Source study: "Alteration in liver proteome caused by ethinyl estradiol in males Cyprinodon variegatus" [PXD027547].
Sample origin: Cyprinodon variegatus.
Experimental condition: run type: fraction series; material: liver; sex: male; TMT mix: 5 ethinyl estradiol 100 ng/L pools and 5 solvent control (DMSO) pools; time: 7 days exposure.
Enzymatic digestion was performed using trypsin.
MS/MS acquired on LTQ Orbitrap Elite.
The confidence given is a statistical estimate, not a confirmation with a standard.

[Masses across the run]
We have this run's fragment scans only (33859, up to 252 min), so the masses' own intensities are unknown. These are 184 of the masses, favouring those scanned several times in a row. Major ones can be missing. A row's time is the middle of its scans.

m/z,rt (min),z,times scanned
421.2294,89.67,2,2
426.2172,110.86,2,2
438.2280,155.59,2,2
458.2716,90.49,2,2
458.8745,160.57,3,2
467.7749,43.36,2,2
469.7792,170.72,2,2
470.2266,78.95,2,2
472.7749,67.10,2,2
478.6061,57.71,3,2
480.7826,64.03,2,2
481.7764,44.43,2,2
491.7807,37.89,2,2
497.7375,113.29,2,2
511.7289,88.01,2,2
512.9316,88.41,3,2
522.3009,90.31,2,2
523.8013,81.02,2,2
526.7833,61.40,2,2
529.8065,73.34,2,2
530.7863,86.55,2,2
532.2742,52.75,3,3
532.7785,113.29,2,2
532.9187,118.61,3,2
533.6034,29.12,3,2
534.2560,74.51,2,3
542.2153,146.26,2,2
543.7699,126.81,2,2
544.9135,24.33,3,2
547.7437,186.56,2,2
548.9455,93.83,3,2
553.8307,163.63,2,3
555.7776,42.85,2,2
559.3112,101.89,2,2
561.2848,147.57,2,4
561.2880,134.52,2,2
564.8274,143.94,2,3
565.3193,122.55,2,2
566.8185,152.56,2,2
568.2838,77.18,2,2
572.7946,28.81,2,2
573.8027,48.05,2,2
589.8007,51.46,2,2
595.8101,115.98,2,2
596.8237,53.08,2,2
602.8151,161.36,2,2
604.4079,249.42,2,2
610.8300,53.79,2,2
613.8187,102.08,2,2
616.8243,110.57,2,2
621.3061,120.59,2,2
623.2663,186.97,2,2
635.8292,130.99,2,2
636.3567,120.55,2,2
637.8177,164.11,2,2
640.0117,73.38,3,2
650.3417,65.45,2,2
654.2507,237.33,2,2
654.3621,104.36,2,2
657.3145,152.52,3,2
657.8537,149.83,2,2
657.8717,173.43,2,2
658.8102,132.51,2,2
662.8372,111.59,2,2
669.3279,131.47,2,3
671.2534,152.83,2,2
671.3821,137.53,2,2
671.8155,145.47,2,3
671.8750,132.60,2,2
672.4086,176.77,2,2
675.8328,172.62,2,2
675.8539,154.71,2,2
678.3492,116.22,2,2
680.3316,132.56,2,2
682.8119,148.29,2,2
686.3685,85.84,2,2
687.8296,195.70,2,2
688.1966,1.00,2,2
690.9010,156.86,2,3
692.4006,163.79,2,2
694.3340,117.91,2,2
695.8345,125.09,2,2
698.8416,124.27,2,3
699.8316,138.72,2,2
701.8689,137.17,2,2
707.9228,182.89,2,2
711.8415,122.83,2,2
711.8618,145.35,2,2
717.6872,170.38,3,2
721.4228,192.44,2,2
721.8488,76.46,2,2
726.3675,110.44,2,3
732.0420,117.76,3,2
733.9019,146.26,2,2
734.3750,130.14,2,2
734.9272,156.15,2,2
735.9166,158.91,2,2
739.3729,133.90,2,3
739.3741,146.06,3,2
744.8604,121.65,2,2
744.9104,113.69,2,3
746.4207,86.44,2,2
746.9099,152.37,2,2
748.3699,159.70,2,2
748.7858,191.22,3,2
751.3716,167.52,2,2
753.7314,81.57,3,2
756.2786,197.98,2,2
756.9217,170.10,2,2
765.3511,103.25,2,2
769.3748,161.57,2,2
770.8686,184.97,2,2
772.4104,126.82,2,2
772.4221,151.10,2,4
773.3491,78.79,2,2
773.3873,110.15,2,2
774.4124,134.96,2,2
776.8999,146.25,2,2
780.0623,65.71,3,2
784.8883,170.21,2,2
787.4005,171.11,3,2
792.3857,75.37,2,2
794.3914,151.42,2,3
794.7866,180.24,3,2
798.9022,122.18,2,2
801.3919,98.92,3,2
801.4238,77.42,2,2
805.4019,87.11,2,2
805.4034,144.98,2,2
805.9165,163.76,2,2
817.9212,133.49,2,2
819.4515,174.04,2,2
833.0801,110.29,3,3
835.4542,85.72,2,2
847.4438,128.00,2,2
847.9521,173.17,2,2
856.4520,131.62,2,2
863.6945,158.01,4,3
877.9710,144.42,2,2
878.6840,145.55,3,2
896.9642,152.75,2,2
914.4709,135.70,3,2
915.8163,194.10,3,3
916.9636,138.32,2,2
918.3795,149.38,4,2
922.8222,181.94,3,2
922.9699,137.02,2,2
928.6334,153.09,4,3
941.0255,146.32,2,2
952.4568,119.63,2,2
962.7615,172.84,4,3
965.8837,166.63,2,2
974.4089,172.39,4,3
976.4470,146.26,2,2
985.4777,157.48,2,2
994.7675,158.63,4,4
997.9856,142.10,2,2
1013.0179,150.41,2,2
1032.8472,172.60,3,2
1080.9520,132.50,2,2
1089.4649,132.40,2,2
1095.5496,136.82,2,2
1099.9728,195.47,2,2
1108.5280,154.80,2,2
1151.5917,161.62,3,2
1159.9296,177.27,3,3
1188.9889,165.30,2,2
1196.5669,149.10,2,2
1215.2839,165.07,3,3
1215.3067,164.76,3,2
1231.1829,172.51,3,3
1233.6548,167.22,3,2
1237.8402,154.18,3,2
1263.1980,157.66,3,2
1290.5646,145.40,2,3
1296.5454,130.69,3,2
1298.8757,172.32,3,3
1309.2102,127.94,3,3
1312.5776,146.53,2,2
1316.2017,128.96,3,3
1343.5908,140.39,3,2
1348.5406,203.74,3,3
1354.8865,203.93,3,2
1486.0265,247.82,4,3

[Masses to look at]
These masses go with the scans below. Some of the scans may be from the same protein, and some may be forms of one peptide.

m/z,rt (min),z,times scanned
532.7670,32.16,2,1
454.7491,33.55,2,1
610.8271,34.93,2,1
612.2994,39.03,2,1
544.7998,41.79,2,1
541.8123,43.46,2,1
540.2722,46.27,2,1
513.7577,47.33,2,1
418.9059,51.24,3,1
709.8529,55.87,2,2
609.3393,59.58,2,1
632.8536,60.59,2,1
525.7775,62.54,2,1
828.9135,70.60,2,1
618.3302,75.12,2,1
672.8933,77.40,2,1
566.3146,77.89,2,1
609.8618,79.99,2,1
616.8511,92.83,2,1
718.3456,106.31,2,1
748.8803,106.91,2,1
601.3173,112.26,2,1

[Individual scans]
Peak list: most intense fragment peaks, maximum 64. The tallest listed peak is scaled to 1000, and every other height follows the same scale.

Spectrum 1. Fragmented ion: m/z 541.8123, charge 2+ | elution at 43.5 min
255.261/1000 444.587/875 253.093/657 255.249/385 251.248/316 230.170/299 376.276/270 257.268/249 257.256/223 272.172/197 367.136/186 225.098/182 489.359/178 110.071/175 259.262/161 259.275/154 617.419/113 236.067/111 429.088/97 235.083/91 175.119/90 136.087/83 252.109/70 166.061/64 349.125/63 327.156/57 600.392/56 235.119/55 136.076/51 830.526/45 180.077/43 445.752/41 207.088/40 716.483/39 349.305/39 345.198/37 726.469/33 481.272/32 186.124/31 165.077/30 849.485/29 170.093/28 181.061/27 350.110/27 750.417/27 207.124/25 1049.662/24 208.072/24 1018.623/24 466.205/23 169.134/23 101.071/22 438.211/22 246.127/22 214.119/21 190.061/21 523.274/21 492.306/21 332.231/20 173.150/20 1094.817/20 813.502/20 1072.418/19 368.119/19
Proposed peptide: DHNVQIK(tmt)
Est. probability: 99%
Could also be: nothing close
From: Vigilin (A0A3Q2GMX5)
Fragment ions:
101.071	imm. Q
110.071	imm. H
225.098	a2
230.170	tag ion
235.083	b2-H2O
253.093	b2
349.125	b3-H2O
350.110	b3-NH3
367.136	b3
376.276	y1
438.211	a4
466.205	b4
489.359	y2
600.392	y3-NH3
617.419	y3
716.483	y4
813.502	y5-NH3
830.526	y5

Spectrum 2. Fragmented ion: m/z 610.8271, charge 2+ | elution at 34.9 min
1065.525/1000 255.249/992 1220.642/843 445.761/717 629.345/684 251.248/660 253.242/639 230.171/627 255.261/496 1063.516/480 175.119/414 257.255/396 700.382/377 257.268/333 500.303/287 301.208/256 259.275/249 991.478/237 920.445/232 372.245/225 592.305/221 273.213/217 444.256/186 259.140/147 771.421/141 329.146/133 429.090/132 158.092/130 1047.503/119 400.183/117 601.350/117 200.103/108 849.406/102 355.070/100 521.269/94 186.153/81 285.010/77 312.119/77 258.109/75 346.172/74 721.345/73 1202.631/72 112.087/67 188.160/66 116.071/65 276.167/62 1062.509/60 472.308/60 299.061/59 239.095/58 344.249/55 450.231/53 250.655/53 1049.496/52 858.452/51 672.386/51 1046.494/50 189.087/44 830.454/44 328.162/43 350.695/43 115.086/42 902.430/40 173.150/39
Proposed peptide: (tmt)-AAQEAASSTR
Est. probability: 99%
Could also be: nothing close
From: Phosphomevalonate kinase (A0A3Q2CAQ9)
Fragment ions:
112.087	imm. R-NH3
158.092	y1-NH3
175.119	y1
230.171	tag ion
259.140	y2-NH3
273.213	a1
276.167	y2
301.208	b1
329.146	internal-AQE
344.249	a2
346.172	y3-NH3
372.245	b2
400.183	internal-AQEA
450.231	y4
472.308	a3
500.303	b3
521.269	y5
592.305	y6
601.350	a4
629.345	b4
672.386	a5
700.382	b5
721.345	y7
771.421	b6
830.454	a7
849.406	y8
858.452	b7
902.430	y9-H2O
920.445	y9
1220.642	p

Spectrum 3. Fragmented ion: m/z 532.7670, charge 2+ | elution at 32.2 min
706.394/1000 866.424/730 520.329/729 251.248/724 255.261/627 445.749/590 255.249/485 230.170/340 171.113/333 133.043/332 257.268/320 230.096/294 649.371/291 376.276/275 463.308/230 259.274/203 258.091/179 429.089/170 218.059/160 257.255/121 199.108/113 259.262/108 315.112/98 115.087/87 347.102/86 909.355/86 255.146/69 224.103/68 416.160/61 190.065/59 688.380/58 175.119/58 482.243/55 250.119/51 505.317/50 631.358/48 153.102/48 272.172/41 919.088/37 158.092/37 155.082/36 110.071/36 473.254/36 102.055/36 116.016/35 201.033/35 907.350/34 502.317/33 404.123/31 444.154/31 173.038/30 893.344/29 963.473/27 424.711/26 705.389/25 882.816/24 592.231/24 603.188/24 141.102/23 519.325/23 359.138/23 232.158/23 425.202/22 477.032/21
Proposed peptide: TPC(cam)GEGSK(tmt)
Est. probability: 99%
Could also be: nothing close
From: Small ribosomal subunit protein uS10 (RPS20, A0A3Q2GPC0)
Fragment ions:
102.055	imm. E
133.043	imm. C(cam)
171.113	a2
190.065	internal-C(cam)G-CO
199.108	b2
218.059	internal-C(cam)G
230.096	internal-PC(cam)-CO
230.170	tag ion
258.091	internal-PC(cam)
315.112	internal-PC(cam)G
347.102	internal-C(cam)GE
359.138	b3
376.276	y1
404.123	internal-C(cam)GEG
416.160	b4
424.711	y6-H2O^2
425.202	y6-NH3^2
444.154	internal-PC(cam)GE
463.308	y2
482.243	y7^2
502.317	y3-H2O
520.329	y3
631.358	y4-H2O
649.371	y4
688.380	y5-H2O
706.394	y5
866.424	y6
963.473	y7

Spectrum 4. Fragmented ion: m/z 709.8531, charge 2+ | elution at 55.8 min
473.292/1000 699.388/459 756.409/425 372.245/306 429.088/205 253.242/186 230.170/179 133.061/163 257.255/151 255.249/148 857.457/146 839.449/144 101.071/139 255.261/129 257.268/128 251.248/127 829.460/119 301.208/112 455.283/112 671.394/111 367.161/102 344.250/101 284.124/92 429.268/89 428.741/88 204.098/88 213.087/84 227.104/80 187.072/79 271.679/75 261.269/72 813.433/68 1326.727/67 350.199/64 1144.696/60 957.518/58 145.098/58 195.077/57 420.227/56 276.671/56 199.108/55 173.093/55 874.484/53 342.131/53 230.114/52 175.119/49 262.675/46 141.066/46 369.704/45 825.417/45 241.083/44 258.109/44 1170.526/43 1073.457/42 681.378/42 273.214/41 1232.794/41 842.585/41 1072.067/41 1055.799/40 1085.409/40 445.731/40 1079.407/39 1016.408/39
Proposed peptide: (tmt)-AATPEGTQETAN
Est. probability: 99%
Could also be: nothing close
From: Vigilin (A0A3Q2GMX5)
Fragment ions:
101.071	imm. Q
133.061	y1
145.098	internal-AT-CO
173.093	internal-AT
187.072	y2-NH3
199.108	internal-TP
204.098	y2
227.104	internal-PE
230.114	internal-TQ
230.170	tag ion
258.109	internal-QE
273.214	a1
284.124	internal-PEG
301.208	b1
344.250	a2
372.245	b2
455.283	b3-H2O
473.292	b3
671.394	a5
681.378	b5-H2O
699.388	b5
756.409	b6
829.460	a7
839.449	b7-H2O
857.457	b7

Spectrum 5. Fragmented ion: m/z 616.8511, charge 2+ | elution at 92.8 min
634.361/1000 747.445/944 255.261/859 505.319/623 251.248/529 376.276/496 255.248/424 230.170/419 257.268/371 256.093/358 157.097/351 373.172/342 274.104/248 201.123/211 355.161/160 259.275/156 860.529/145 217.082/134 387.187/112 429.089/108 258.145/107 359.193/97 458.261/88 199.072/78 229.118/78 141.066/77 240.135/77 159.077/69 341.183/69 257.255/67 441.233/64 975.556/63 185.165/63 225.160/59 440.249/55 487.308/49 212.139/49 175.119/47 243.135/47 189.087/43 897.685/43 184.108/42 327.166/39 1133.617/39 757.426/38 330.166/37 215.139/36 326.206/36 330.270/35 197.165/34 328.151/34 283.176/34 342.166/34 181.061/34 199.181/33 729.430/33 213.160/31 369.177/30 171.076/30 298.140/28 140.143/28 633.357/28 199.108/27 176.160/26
Proposed peptide: VGTDILEEK(tmt)
Est. probability: 99%
Could also be: nothing close
From: Elongation factor 1-beta (A0A3Q2EGB0)
Fragment ions:
141.066	internal-GT-H2O
157.097	b2
159.077	internal-GT
189.087	internal-TD-CO
199.072	internal-TD-H2O
201.123	internal-DI-CO
215.139	internal-LE-CO
217.082	internal-TD
229.118	internal-DI
230.170	tag ion
240.135	b3-H2O
243.135	internal-LE
256.093	internal-GTD-H2O
258.145	b3
274.104	internal-GTD
330.166	internal-TDI
355.161	b4-H2O
373.172	b4
376.276	y1
387.187	internal-GTDI
487.308	y2-H2O
505.319	y2
634.361	y3
729.430	y4-H2O
747.445	y4
860.529	y5
975.556	y6
1133.617	y8

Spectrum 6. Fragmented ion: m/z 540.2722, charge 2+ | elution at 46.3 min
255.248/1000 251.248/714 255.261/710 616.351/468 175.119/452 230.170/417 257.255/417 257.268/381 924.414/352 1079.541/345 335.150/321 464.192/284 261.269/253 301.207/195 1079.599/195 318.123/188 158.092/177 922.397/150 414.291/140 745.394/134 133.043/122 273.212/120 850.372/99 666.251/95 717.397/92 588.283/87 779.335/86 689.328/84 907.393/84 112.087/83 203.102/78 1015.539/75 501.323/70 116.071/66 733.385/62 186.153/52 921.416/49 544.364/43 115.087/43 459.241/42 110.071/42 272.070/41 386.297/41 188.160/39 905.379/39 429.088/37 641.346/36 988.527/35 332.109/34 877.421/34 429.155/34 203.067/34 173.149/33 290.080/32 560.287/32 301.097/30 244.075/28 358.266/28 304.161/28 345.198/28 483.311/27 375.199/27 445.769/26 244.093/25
Proposed peptide: (tmt)-AISDEC(cam)R
Est. probability: 99%
Could also be: nothing close
From: 5'-nucleotidase (A0A3Q2D5Q3)
Fragment ions:
112.087	imm. R-NH3
133.043	imm. C(cam)
158.092	y1-NH3
175.119	y1
230.170	tag ion
273.212	a1
301.207	b1
318.123	y2-NH3
332.109	internal-SDE
335.150	y2
386.297	a2
414.291	b2
464.192	y3
483.311	b3-H2O
501.323	b3
616.351	b4
666.251	y5
717.397	a5
745.394	b5
779.335	y6
1079.541	p

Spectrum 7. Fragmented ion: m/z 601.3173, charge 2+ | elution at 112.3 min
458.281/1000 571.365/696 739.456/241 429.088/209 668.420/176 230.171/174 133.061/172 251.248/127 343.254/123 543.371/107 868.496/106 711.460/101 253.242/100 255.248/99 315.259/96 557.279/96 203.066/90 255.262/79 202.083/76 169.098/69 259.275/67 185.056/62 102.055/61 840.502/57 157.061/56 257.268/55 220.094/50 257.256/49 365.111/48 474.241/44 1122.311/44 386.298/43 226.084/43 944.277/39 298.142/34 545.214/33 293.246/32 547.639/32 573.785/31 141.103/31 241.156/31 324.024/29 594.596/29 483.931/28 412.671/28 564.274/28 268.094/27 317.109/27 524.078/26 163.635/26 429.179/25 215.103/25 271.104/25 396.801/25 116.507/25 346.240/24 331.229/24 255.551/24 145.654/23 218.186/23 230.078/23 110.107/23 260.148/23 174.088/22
Proposed peptide: (tmt)-IDLPAENSN
Est. probability: 99%
Could also be: nothing close
From: Vigilin (A0A3Q2GMX5)
Fragment ions:
102.055	imm. E
133.061	y1
141.103	internal-PA-CO
169.098	internal-PA
202.083	y2-H2O
203.066	y2-NH3
220.094	y2
230.171	tag ion
298.142	internal-PAE
315.259	a1
317.109	y3-NH3
343.254	b1
458.281	b2
543.371	a3
571.365	b3
668.420	b4
711.460	a5
739.456	b5
840.502	a6
868.496	b6

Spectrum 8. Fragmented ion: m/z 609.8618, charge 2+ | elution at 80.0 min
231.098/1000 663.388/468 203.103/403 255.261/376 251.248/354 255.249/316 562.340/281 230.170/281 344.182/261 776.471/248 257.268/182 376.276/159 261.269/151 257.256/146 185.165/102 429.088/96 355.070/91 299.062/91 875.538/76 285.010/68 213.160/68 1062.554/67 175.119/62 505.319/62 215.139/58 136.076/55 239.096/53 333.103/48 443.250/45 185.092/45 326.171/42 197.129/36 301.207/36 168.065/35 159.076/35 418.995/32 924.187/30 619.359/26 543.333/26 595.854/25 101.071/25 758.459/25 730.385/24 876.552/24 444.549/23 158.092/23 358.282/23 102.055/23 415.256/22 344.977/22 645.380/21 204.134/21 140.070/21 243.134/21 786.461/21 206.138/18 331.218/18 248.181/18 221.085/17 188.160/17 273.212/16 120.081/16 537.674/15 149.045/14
Proposed peptide: TEIVITGEK(tmt)
Est. probability: 99%
Could also be: nothing close
From: Vigilin (A0A3Q2GMX5)
Fragment ions:
102.055	imm. E
159.076	internal-TG
185.165	internal-IV-CO
197.129	internal-IT-H2O
203.103	a2
213.160	internal-IV
215.139	internal-IT
230.170	tag ion
231.098	b2
243.134	internal-EI
326.171	b3-H2O
344.182	b3
376.276	y1
415.256	a4
443.250	b4
505.319	y2
562.340	y3
645.380	y4-H2O
663.388	y4
758.459	y5-H2O
776.471	y5
875.538	y6

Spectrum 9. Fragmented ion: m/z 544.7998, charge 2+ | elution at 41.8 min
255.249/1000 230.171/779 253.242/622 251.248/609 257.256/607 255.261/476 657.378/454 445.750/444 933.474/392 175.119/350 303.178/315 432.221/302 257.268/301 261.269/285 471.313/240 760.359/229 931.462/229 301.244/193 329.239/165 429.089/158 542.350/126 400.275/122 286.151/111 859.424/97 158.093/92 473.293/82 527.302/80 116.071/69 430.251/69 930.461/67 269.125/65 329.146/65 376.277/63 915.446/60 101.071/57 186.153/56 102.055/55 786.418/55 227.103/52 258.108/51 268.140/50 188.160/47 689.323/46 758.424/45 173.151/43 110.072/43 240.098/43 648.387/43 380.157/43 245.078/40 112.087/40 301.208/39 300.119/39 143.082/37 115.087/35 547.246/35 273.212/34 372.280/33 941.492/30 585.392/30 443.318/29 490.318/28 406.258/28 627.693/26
Proposed peptide: (tmt)-VAAADEQR
Est. probability: 99%
Could also be: nothing close
From: Vigilin (A0A3Q2GMX5)
Fragment ions:
101.071	imm. Q
102.055	imm. E
112.087	imm. R-NH3
158.093	y1-NH3
175.119	y1
230.171	tag ion
258.108	internal-AAD
286.151	y2-NH3
301.244	a1
303.178	y2
329.146	internal-AAAD
329.239	b1
372.280	a2
400.275	b2
432.221	y3
443.318	a3
471.313	b3
542.350	b4
547.246	y4
657.378	b5
689.323	y6
758.424	a6
760.359	y7
786.418	b6

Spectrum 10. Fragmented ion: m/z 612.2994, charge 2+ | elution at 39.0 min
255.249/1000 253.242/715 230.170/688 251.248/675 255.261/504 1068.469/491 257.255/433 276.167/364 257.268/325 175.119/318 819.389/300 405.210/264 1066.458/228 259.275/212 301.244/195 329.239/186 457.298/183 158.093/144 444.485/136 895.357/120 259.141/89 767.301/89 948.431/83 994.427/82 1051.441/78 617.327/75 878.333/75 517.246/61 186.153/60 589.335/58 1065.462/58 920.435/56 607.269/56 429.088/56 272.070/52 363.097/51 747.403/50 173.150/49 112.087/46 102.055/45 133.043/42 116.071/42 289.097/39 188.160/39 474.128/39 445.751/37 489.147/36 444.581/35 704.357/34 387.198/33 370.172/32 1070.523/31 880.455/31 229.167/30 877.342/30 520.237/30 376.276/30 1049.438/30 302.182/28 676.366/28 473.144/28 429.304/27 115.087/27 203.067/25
Proposed peptide: (tmt)-VQC(cam)SDETR
Est. probability: 99%
Could also be: nothing close
From: Phosphomevalonate kinase (A0A3Q2CAQ9)
Fragment ions:
102.055	imm. E
112.087	imm. R-NH3
133.043	imm. C(cam)
158.093	y1-NH3
175.119	y1
230.170	tag ion
259.141	y2-NH3
276.167	y2
301.244	a1
329.239	b1
363.097	internal-C(cam)SD
387.198	y3-H2O
405.210	y3
429.304	a2
457.298	b2
520.237	y4
589.335	a3
607.269	y5
617.327	b3
676.366	a4
704.357	b4
767.301	y6
819.389	b5
877.342	y7-H2O
878.333	y7-NH3
895.357	y7
920.435	a6
948.431	b6

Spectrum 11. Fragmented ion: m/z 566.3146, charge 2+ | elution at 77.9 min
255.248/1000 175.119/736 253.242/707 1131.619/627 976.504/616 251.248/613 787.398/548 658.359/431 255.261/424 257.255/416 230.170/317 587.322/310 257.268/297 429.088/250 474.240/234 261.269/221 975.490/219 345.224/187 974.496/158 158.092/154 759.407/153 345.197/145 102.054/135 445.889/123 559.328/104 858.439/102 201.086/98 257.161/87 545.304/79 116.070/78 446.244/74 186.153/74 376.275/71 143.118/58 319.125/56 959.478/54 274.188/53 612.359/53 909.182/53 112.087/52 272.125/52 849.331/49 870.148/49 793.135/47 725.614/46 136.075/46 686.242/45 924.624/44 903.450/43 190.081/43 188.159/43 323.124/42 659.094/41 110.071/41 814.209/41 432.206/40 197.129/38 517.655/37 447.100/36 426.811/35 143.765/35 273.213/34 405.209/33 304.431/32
Proposed peptide: (tmt)-DELAEAVR
Est. probability: 95%
Could also be: nothing close
From: 5'-nucleotidase (A0A3Q2D5Q3)
Fragment ions:
102.054	imm. E
112.087	imm. R-NH3
158.092	y1-NH3
175.119	y1
230.170	tag ion
257.161	y2-NH3
272.125	internal-AEA
274.188	y2
345.197	b1
345.224	y3
446.244	a2
474.240	b2
545.304	y5
559.328	a3
587.322	b3
658.359	b4
759.407	a5
787.398	b5
858.439	b6
1131.619	p

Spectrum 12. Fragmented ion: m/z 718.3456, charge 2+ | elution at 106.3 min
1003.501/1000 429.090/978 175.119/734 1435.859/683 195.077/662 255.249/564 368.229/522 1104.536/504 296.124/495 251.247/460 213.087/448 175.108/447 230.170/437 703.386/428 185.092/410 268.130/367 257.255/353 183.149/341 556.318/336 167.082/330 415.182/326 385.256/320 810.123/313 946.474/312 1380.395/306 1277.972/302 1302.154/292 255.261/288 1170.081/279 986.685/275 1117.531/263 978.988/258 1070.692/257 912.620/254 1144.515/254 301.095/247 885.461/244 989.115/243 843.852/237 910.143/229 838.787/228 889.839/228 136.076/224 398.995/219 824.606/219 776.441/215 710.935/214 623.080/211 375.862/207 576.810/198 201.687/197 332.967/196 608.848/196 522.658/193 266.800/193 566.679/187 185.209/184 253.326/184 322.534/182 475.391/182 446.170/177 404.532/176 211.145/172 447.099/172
Proposed peptide: (ac)-STTTGGGEFGNPLR
Est. probability: 95%
Could also be: nothing close
From: RAB41, member RAS oncogene family (A0A3Q2C7Q6)
Fragment ions:
175.119	y1
213.087	b2-H2O
368.229	y3-NH3
385.256	y3
415.182	b4-H2O
556.318	y5
703.386	y6
946.474	y9
1003.501	y10
1104.536	y11

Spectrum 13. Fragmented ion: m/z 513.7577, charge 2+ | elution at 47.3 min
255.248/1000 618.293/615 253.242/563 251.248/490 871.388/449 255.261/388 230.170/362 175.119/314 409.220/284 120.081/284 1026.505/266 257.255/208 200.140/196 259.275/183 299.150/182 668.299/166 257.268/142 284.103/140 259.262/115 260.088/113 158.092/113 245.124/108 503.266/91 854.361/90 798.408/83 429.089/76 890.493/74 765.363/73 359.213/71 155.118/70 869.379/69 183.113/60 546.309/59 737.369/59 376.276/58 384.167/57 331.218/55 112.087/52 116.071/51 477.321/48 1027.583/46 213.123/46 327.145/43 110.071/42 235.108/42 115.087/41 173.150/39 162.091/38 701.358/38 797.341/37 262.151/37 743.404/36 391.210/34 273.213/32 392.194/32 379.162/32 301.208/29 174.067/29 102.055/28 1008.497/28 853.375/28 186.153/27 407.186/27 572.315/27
Proposed peptide: (tmt)-ESGDFSR
Est. probability: 70%
Could also be: nothing close
From: Serpin peptidase inhibitor, clade D (heparin cofactor), member 1 (A0A3Q2EFC6), if the peptide is right
Fragment ions:
102.055	imm. E
112.087	imm. R-NH3
120.081	imm. F
158.092	y1-NH3
175.119	y1
230.170	tag ion
245.124	y2-NH3
260.088	internal-SGD
262.151	y2
331.218	a1
359.213	b1
391.210	y3-H2O
392.194	y3-NH3
409.220	y3
503.266	b3
618.293	b4
668.299	y6
737.369	a5
765.363	b5
1026.505	p

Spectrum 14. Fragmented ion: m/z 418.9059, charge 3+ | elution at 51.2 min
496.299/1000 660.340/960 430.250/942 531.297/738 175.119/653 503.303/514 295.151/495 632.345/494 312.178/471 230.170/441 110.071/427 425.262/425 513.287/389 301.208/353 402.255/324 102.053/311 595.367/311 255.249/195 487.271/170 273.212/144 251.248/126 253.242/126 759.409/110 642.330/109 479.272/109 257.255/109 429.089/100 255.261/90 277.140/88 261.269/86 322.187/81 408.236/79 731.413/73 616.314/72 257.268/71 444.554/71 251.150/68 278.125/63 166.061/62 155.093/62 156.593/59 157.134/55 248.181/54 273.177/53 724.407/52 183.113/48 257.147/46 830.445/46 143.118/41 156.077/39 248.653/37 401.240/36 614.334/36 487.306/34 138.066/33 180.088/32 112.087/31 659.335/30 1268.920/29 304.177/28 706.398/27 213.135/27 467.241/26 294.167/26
Proposed peptide: (tmt)-AETEVAIHR
Est. probability: 99%
Could also be: nothing close
From: Small ribosomal subunit protein uS10 (RPS20, A0A3Q2GPC0)
Fragment ions:
110.071	imm. H
112.087	imm. R-NH3
156.593	y2^2
175.119	y1
213.135	y3^2
230.170	tag ion
248.653	y4^2
251.150	internal-IH
273.212	a1
294.167	y2-H2O
295.151	y2-NH3
301.208	b1
312.178	y2
322.187	internal-AIH
402.255	a2
408.236	y3-NH3
425.262	y3
430.250	b2
479.272	y4-NH3
496.299	y4
503.303	a3
513.287	b3-H2O
531.297	b3
595.367	y5
632.345	a4
642.330	b4-H2O
660.340	b4
706.398	y6-H2O
724.407	y6
731.413	a5
759.409	b5
830.445	b6

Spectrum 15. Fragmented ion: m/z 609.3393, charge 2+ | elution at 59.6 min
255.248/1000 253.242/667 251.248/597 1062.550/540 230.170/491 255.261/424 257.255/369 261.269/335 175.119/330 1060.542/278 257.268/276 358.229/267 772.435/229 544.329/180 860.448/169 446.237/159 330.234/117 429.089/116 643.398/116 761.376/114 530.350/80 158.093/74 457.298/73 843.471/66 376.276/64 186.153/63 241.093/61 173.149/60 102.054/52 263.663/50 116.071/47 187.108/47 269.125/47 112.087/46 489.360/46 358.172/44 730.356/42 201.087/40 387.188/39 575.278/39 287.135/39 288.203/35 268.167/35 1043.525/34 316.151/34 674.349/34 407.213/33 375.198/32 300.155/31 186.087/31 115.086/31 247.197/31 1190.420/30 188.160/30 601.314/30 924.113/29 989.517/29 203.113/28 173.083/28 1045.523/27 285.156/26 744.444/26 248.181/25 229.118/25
Proposed peptide: (tmt)-QVSVEAAER
Est. probability: 99%
Could also be: nothing close
From: RAB41, member RAS oncogene family (A0A3Q2C7Q6)
Fragment ions:
102.054	imm. E
112.087	imm. R-NH3
158.093	y1-NH3
175.119	y1
230.170	tag ion
287.135	y2-NH3
300.155	internal-VEA
316.151	internal-SVE
330.234	a1
358.172	y3-NH3
358.229	b1
375.198	y3
387.188	internal-SVEA
446.237	y4
457.298	b2
544.329	b3
575.278	y5
643.398	b4
674.349	y6
744.444	a5
761.376	y7
772.435	b5
843.471	b6
860.448	y8

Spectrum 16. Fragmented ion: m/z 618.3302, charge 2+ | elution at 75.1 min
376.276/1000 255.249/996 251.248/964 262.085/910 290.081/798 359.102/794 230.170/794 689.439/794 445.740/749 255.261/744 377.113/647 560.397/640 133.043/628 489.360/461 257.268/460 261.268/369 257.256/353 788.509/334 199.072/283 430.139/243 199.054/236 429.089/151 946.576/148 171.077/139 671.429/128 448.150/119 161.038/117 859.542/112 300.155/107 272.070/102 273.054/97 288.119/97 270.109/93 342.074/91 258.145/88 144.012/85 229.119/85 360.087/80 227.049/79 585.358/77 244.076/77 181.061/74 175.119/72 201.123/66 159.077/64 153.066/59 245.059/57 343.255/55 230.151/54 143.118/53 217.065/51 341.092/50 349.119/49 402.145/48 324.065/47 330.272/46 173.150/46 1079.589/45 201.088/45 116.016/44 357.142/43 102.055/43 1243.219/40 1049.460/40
Proposed peptide: C(cam)ESAVEALK(tmt)
Est. probability: 99%
Could also be: nothing close
From: Vigilin (A0A3Q2GMX5)
Fragment ions:
102.055	imm. E
133.043	a1
159.077	internal-SA
201.088	internal-EA
201.123	internal-VE-CO
229.119	internal-VE
230.170	tag ion
258.145	internal-SAV
262.085	a2
270.109	internal-ESA-H2O
272.070	b2-H2O
288.119	internal-ESA
290.081	b2
300.155	internal-AVE
349.119	a3
359.102	b3-H2O
376.276	y1
377.113	b3
430.139	b4-H2O
448.150	b4
489.360	y2
560.397	y3
671.429	y4-H2O
689.439	y4
788.509	y5
859.542	y6
946.576	y7

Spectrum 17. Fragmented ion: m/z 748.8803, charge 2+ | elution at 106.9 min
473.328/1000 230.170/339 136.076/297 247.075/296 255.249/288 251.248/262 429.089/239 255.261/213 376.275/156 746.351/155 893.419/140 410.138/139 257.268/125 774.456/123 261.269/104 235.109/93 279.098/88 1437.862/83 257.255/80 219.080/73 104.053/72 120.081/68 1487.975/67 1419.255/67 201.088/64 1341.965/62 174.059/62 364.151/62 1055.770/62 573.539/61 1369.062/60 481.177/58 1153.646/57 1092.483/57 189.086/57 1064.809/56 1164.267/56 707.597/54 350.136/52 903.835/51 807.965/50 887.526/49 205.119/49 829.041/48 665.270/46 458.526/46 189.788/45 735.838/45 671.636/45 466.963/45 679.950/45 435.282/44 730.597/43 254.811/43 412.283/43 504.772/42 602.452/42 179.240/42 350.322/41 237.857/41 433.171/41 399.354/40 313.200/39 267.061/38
Proposed peptide: MDYAEISVDPK(tmt)
Est. probability: 99%
Could also be: nothing close
From: Vigilin (A0A3Q2GMX5)
Fragment ions:
104.053	imm. M
136.076	imm. Y
219.080	a2
230.170	tag ion
247.075	b2
350.136	internal-DYA
364.151	internal-YAE
376.275	y1
410.138	b3
473.328	y2
481.177	b4
774.456	y5

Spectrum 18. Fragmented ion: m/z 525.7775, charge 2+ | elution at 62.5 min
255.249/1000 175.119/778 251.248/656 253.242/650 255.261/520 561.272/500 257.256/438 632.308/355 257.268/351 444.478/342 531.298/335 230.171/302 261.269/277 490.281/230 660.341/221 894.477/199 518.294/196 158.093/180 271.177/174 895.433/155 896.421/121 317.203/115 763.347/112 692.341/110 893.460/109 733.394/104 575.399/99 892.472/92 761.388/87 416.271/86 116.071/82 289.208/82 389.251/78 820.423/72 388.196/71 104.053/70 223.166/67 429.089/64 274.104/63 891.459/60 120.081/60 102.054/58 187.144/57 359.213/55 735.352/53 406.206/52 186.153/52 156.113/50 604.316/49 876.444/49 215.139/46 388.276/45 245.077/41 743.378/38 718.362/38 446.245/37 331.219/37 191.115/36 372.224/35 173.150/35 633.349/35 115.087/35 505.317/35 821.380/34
Proposed peptide: (tmt)-ESDAMLR
Est. probability: 75%
Could also be: nothing close
From: 5'-nucleotidase (A0A3Q2D5Q3), if the peptide is right
Fragment ions:
102.054	imm. E
104.053	imm. M
158.093	y1-NH3
175.119	y1
230.171	tag ion
271.177	y2-NH3
274.104	internal-SDA
331.219	a1
359.213	b1
446.245	b2
490.281	y4
561.272	b3
604.316	a4
632.308	b4
692.341	y6
735.352	a5
763.347	b5

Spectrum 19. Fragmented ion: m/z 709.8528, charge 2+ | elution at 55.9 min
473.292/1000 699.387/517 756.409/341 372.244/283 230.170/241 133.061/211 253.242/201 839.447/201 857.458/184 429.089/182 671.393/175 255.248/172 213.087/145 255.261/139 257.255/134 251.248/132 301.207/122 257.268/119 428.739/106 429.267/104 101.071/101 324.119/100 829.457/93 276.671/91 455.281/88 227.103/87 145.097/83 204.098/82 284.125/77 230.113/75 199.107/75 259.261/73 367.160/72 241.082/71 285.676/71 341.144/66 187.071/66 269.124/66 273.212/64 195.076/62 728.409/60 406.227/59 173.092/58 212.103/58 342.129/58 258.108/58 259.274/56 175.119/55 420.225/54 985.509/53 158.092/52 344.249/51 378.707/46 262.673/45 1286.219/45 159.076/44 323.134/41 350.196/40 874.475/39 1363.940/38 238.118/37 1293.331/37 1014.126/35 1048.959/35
The same precursor as scan 4 and at about the same time. The peaks in common include scan 4's b1, b2, b3, b5, b6, b7, y1 and y2.
Proposed peptide: (tmt)-AATPEGTQETAN
Est. probability: 99%
Could also be: nothing close
From: Vigilin (A0A3Q2GMX5)
Fragment ions:
101.071	imm. Q
133.061	y1
145.097	internal-AT-CO
159.076	internal-GT
173.092	internal-AT
187.071	y2-NH3
199.107	internal-TP
204.098	y2
212.103	internal-TQ-H2O
227.103	internal-PE
230.113	internal-TQ
230.170	tag ion
258.108	internal-QE
273.212	a1
284.125	internal-PEG
301.207	b1
344.249	a2
372.244	b2
455.281	b3-H2O
473.292	b3
671.393	a5
699.387	b5
728.409	a6
756.409	b6
829.457	a7
839.447	b7-H2O
857.458	b7
985.509	b8

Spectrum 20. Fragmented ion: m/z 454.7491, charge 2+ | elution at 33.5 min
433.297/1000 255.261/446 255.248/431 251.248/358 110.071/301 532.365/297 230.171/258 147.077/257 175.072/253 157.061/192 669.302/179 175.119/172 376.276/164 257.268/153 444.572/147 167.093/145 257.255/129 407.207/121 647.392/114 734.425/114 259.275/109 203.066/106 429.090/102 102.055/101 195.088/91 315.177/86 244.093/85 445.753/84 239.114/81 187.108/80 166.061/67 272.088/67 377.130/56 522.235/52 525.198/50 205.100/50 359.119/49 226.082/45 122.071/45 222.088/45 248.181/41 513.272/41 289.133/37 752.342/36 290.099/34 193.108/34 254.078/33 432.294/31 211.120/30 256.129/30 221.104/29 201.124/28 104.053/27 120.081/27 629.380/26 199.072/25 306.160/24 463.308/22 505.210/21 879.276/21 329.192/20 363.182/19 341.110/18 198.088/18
Proposed peptide: SSSDVGK(tmt)
Est. probability: 99%
Could also be: nothing close
From: Scavenger receptor class B, member 2c (A0A3Q2D3R5)
Fragment ions:
147.077	a2
157.061	b2-H2O
175.072	b2
230.171	tag ion
244.093	b3-H2O
272.088	internal-SSD-H2O
290.099	internal-SSD
359.119	b4-H2O
376.276	y1
377.130	b4
433.297	y2
532.365	y3
629.380	y4-H2O
647.392	y4
734.425	y5

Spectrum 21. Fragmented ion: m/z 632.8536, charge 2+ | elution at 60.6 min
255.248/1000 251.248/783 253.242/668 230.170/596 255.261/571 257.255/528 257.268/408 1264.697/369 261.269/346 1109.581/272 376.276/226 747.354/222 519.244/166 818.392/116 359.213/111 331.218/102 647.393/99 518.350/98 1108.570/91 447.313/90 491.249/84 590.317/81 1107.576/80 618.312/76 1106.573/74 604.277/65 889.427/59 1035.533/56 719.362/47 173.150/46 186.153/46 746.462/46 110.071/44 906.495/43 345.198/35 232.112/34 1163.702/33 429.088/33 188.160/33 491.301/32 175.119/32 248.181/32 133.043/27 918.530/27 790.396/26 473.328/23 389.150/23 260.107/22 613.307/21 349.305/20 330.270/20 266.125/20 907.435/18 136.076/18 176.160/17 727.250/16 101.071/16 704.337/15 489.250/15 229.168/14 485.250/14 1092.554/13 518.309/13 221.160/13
Proposed peptide: (tmt)-EC(cam)VEAAK(tmt)
Est. probability: 99%
Could also be: nothing close
From: Vigilin (A0A3Q2GMX5)
Fragment ions:
133.043	imm. C(cam)
230.170	tag ion
331.218	a1
359.213	b1
376.276	y1
447.313	y2
491.249	a2
518.350	y3
519.244	b2
590.317	a3
618.312	b3
647.393	y4
719.362	a4
746.462	y5
747.354	b4
790.396	a5
818.392	b5
889.427	b6
906.495	y6
1264.697	p

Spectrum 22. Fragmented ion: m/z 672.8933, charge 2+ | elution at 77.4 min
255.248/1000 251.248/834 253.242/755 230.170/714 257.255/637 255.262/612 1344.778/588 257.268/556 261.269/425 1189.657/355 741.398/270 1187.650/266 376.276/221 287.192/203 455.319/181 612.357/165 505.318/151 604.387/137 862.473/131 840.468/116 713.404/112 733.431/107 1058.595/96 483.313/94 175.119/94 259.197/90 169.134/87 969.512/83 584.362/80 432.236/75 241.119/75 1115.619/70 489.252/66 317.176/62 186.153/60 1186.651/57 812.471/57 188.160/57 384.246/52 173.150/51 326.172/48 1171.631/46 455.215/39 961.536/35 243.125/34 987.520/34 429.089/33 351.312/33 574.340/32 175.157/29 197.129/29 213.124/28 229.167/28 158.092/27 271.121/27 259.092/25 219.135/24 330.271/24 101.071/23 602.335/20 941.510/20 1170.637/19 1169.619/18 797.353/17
Proposed peptide: (tmt)-GPVEEVEK(tmt)
Est. probability: 99%
Could also be: nothing close
From: Vigilin (A0A3Q2GMX5)
Fragment ions:
230.170	tag ion
259.197	a1
287.192	b1
326.172	internal-PVE
376.276	y1
384.246	b2
455.215	internal-PVEE
455.319	a3
483.313	b3
505.318	y2
584.362	a4
604.387	y3
612.357	b4
713.404	a5
733.431	y4
741.398	b5
812.471	a6
840.468	b6
862.473	y5
941.510	a7
961.536	y6
969.512	b7
1058.595	y7
1344.778	p

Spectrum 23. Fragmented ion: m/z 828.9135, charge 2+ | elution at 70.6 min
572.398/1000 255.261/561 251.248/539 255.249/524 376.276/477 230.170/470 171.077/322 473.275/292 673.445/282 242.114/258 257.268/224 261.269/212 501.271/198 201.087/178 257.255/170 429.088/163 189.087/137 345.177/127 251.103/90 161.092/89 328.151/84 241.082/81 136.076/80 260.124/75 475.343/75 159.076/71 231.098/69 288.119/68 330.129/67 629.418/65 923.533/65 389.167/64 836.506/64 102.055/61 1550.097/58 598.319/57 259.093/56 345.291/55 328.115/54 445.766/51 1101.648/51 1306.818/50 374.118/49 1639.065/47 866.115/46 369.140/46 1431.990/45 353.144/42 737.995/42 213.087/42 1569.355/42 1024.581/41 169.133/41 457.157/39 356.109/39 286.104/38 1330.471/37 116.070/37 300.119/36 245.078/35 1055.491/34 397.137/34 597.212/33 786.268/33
Proposed peptide: TSAEEDTSYTPVK(tmt)
Est. probability: 99%
Could also be: nothing close
From: Scavenger receptor class B, member 2c (A0A3Q2D3R5)
Fragment ions:
102.055	imm. E
136.076	imm. Y
161.092	a2
171.077	b2-H2O
189.087	b2
230.170	tag ion
242.114	b3-H2O
260.124	b3
288.119	internal-SAE
330.129	internal-AEE
356.109	internal-EED-H2O
374.118	internal-EED
376.276	y1
389.167	b4
475.343	y2
572.398	y3
673.445	y4
836.506	y5
923.533	y6
1024.581	y7

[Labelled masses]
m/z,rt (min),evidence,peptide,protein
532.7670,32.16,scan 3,TPC(cam)GEGSK(tmt),RPS20
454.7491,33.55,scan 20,SSSDVGK(tmt),"Scavenger receptor class B, member 2c (A0A3Q2D3R5)"
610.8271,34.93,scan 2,(tmt)-AAQEAASSTR,Phosphomevalonate kinase (A0A3Q2CAQ9)
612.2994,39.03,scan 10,(tmt)-VQC(cam)SDETR,Phosphomevalonate kinase (A0A3Q2CAQ9)
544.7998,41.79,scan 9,(tmt)-VAAADEQR,Vigilin (A0A3Q2GMX5)
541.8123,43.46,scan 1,DHNVQIK(tmt),Vigilin (A0A3Q2GMX5)
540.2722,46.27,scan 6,(tmt)-AISDEC(cam)R,5'-nucleotidase (A0A3Q2D5Q3)
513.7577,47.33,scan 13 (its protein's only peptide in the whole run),(tmt)-ESGDFSR (uncertain),"Serpin peptidase inhibitor, clade D (heparin cofactor), member 1 (A0A3Q2EFC6), if the peptide is right (rests on one peptide)"
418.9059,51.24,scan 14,(tmt)-AETEVAIHR,RPS20
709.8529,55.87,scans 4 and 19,(tmt)-AATPEGTQETAN,Vigilin (A0A3Q2GMX5)
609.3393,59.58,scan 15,(tmt)-QVSVEAAER,"RAB41, member RAS oncogene family (A0A3Q2C7Q6)"
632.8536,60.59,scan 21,(tmt)-EC(cam)VEAAK(tmt),Vigilin (A0A3Q2GMX5)
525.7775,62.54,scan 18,(tmt)-ESDAMLR (uncertain),"5'-nucleotidase (A0A3Q2D5Q3), if the peptide is right"
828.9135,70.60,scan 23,TSAEEDTSYTPVK(tmt),"Scavenger receptor class B, member 2c (A0A3Q2D3R5)"
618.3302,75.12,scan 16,C(cam)ESAVEALK(tmt),Vigilin (A0A3Q2GMX5)
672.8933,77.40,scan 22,(tmt)-GPVEEVEK(tmt),Vigilin (A0A3Q2GMX5)
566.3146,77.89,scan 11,(tmt)-DELAEAVR,5'-nucleotidase (A0A3Q2D5Q3)
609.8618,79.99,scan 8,TEIVITGEK(tmt),Vigilin (A0A3Q2GMX5)
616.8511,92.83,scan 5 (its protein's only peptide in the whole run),VGTDILEEK(tmt),Elongation factor 1-beta (A0A3Q2EGB0) (rests on one peptide)
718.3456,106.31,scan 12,(ac)-STTTGGGEFGNPLR,"RAB41, member RAS oncogene family (A0A3Q2C7Q6)"
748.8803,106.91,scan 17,MDYAEISVDPK(tmt),Vigilin (A0A3Q2GMX5)
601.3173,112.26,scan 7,(tmt)-IDLPAENSN,Vigilin (A0A3Q2GMX5)

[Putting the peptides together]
- Scans 1, 4, 7, 8, 9, 16, 17, 19, 21 and 22: 9 peptides of Vigilin (A0A3Q2GMX5). These scans cover residues 52-63, 267-275, 436-446, 616-624, 705-712, 855-861, 903-909, 959-967 and 1215-1222 of its 1270 residues.
- Scans 2 and 10: 2 peptides of Phosphomevalonate kinase (A0A3Q2CAQ9). These scans cover residues 130-137 and 186-195 of its 198 residues.
- Scans 3 and 14: 2 peptides of Small ribosomal subunit protein uS10 (RPS20, A0A3Q2GPC0). These scans cover residues 11-19 and 68-75 of its 119 residues.
- Scans 6 and 11: 2 peptides of 5'-nucleotidase (A0A3Q2D5Q3). These scans cover residues 84-90 and 136-143 of its 307 residues. Scan 18 may belong here too.
- Scans 12 and 15: 2 peptides of RAB41, member RAS oncogene family (A0A3Q2C7Q6). These scans cover residues 2-15 and 138-146 of its 211 residues.
- Scans 20 and 23: 2 peptides of Scavenger receptor class B, member 2c (A0A3Q2D3R5). These scans cover residues 192-198 and 483-495 of its 514 residues.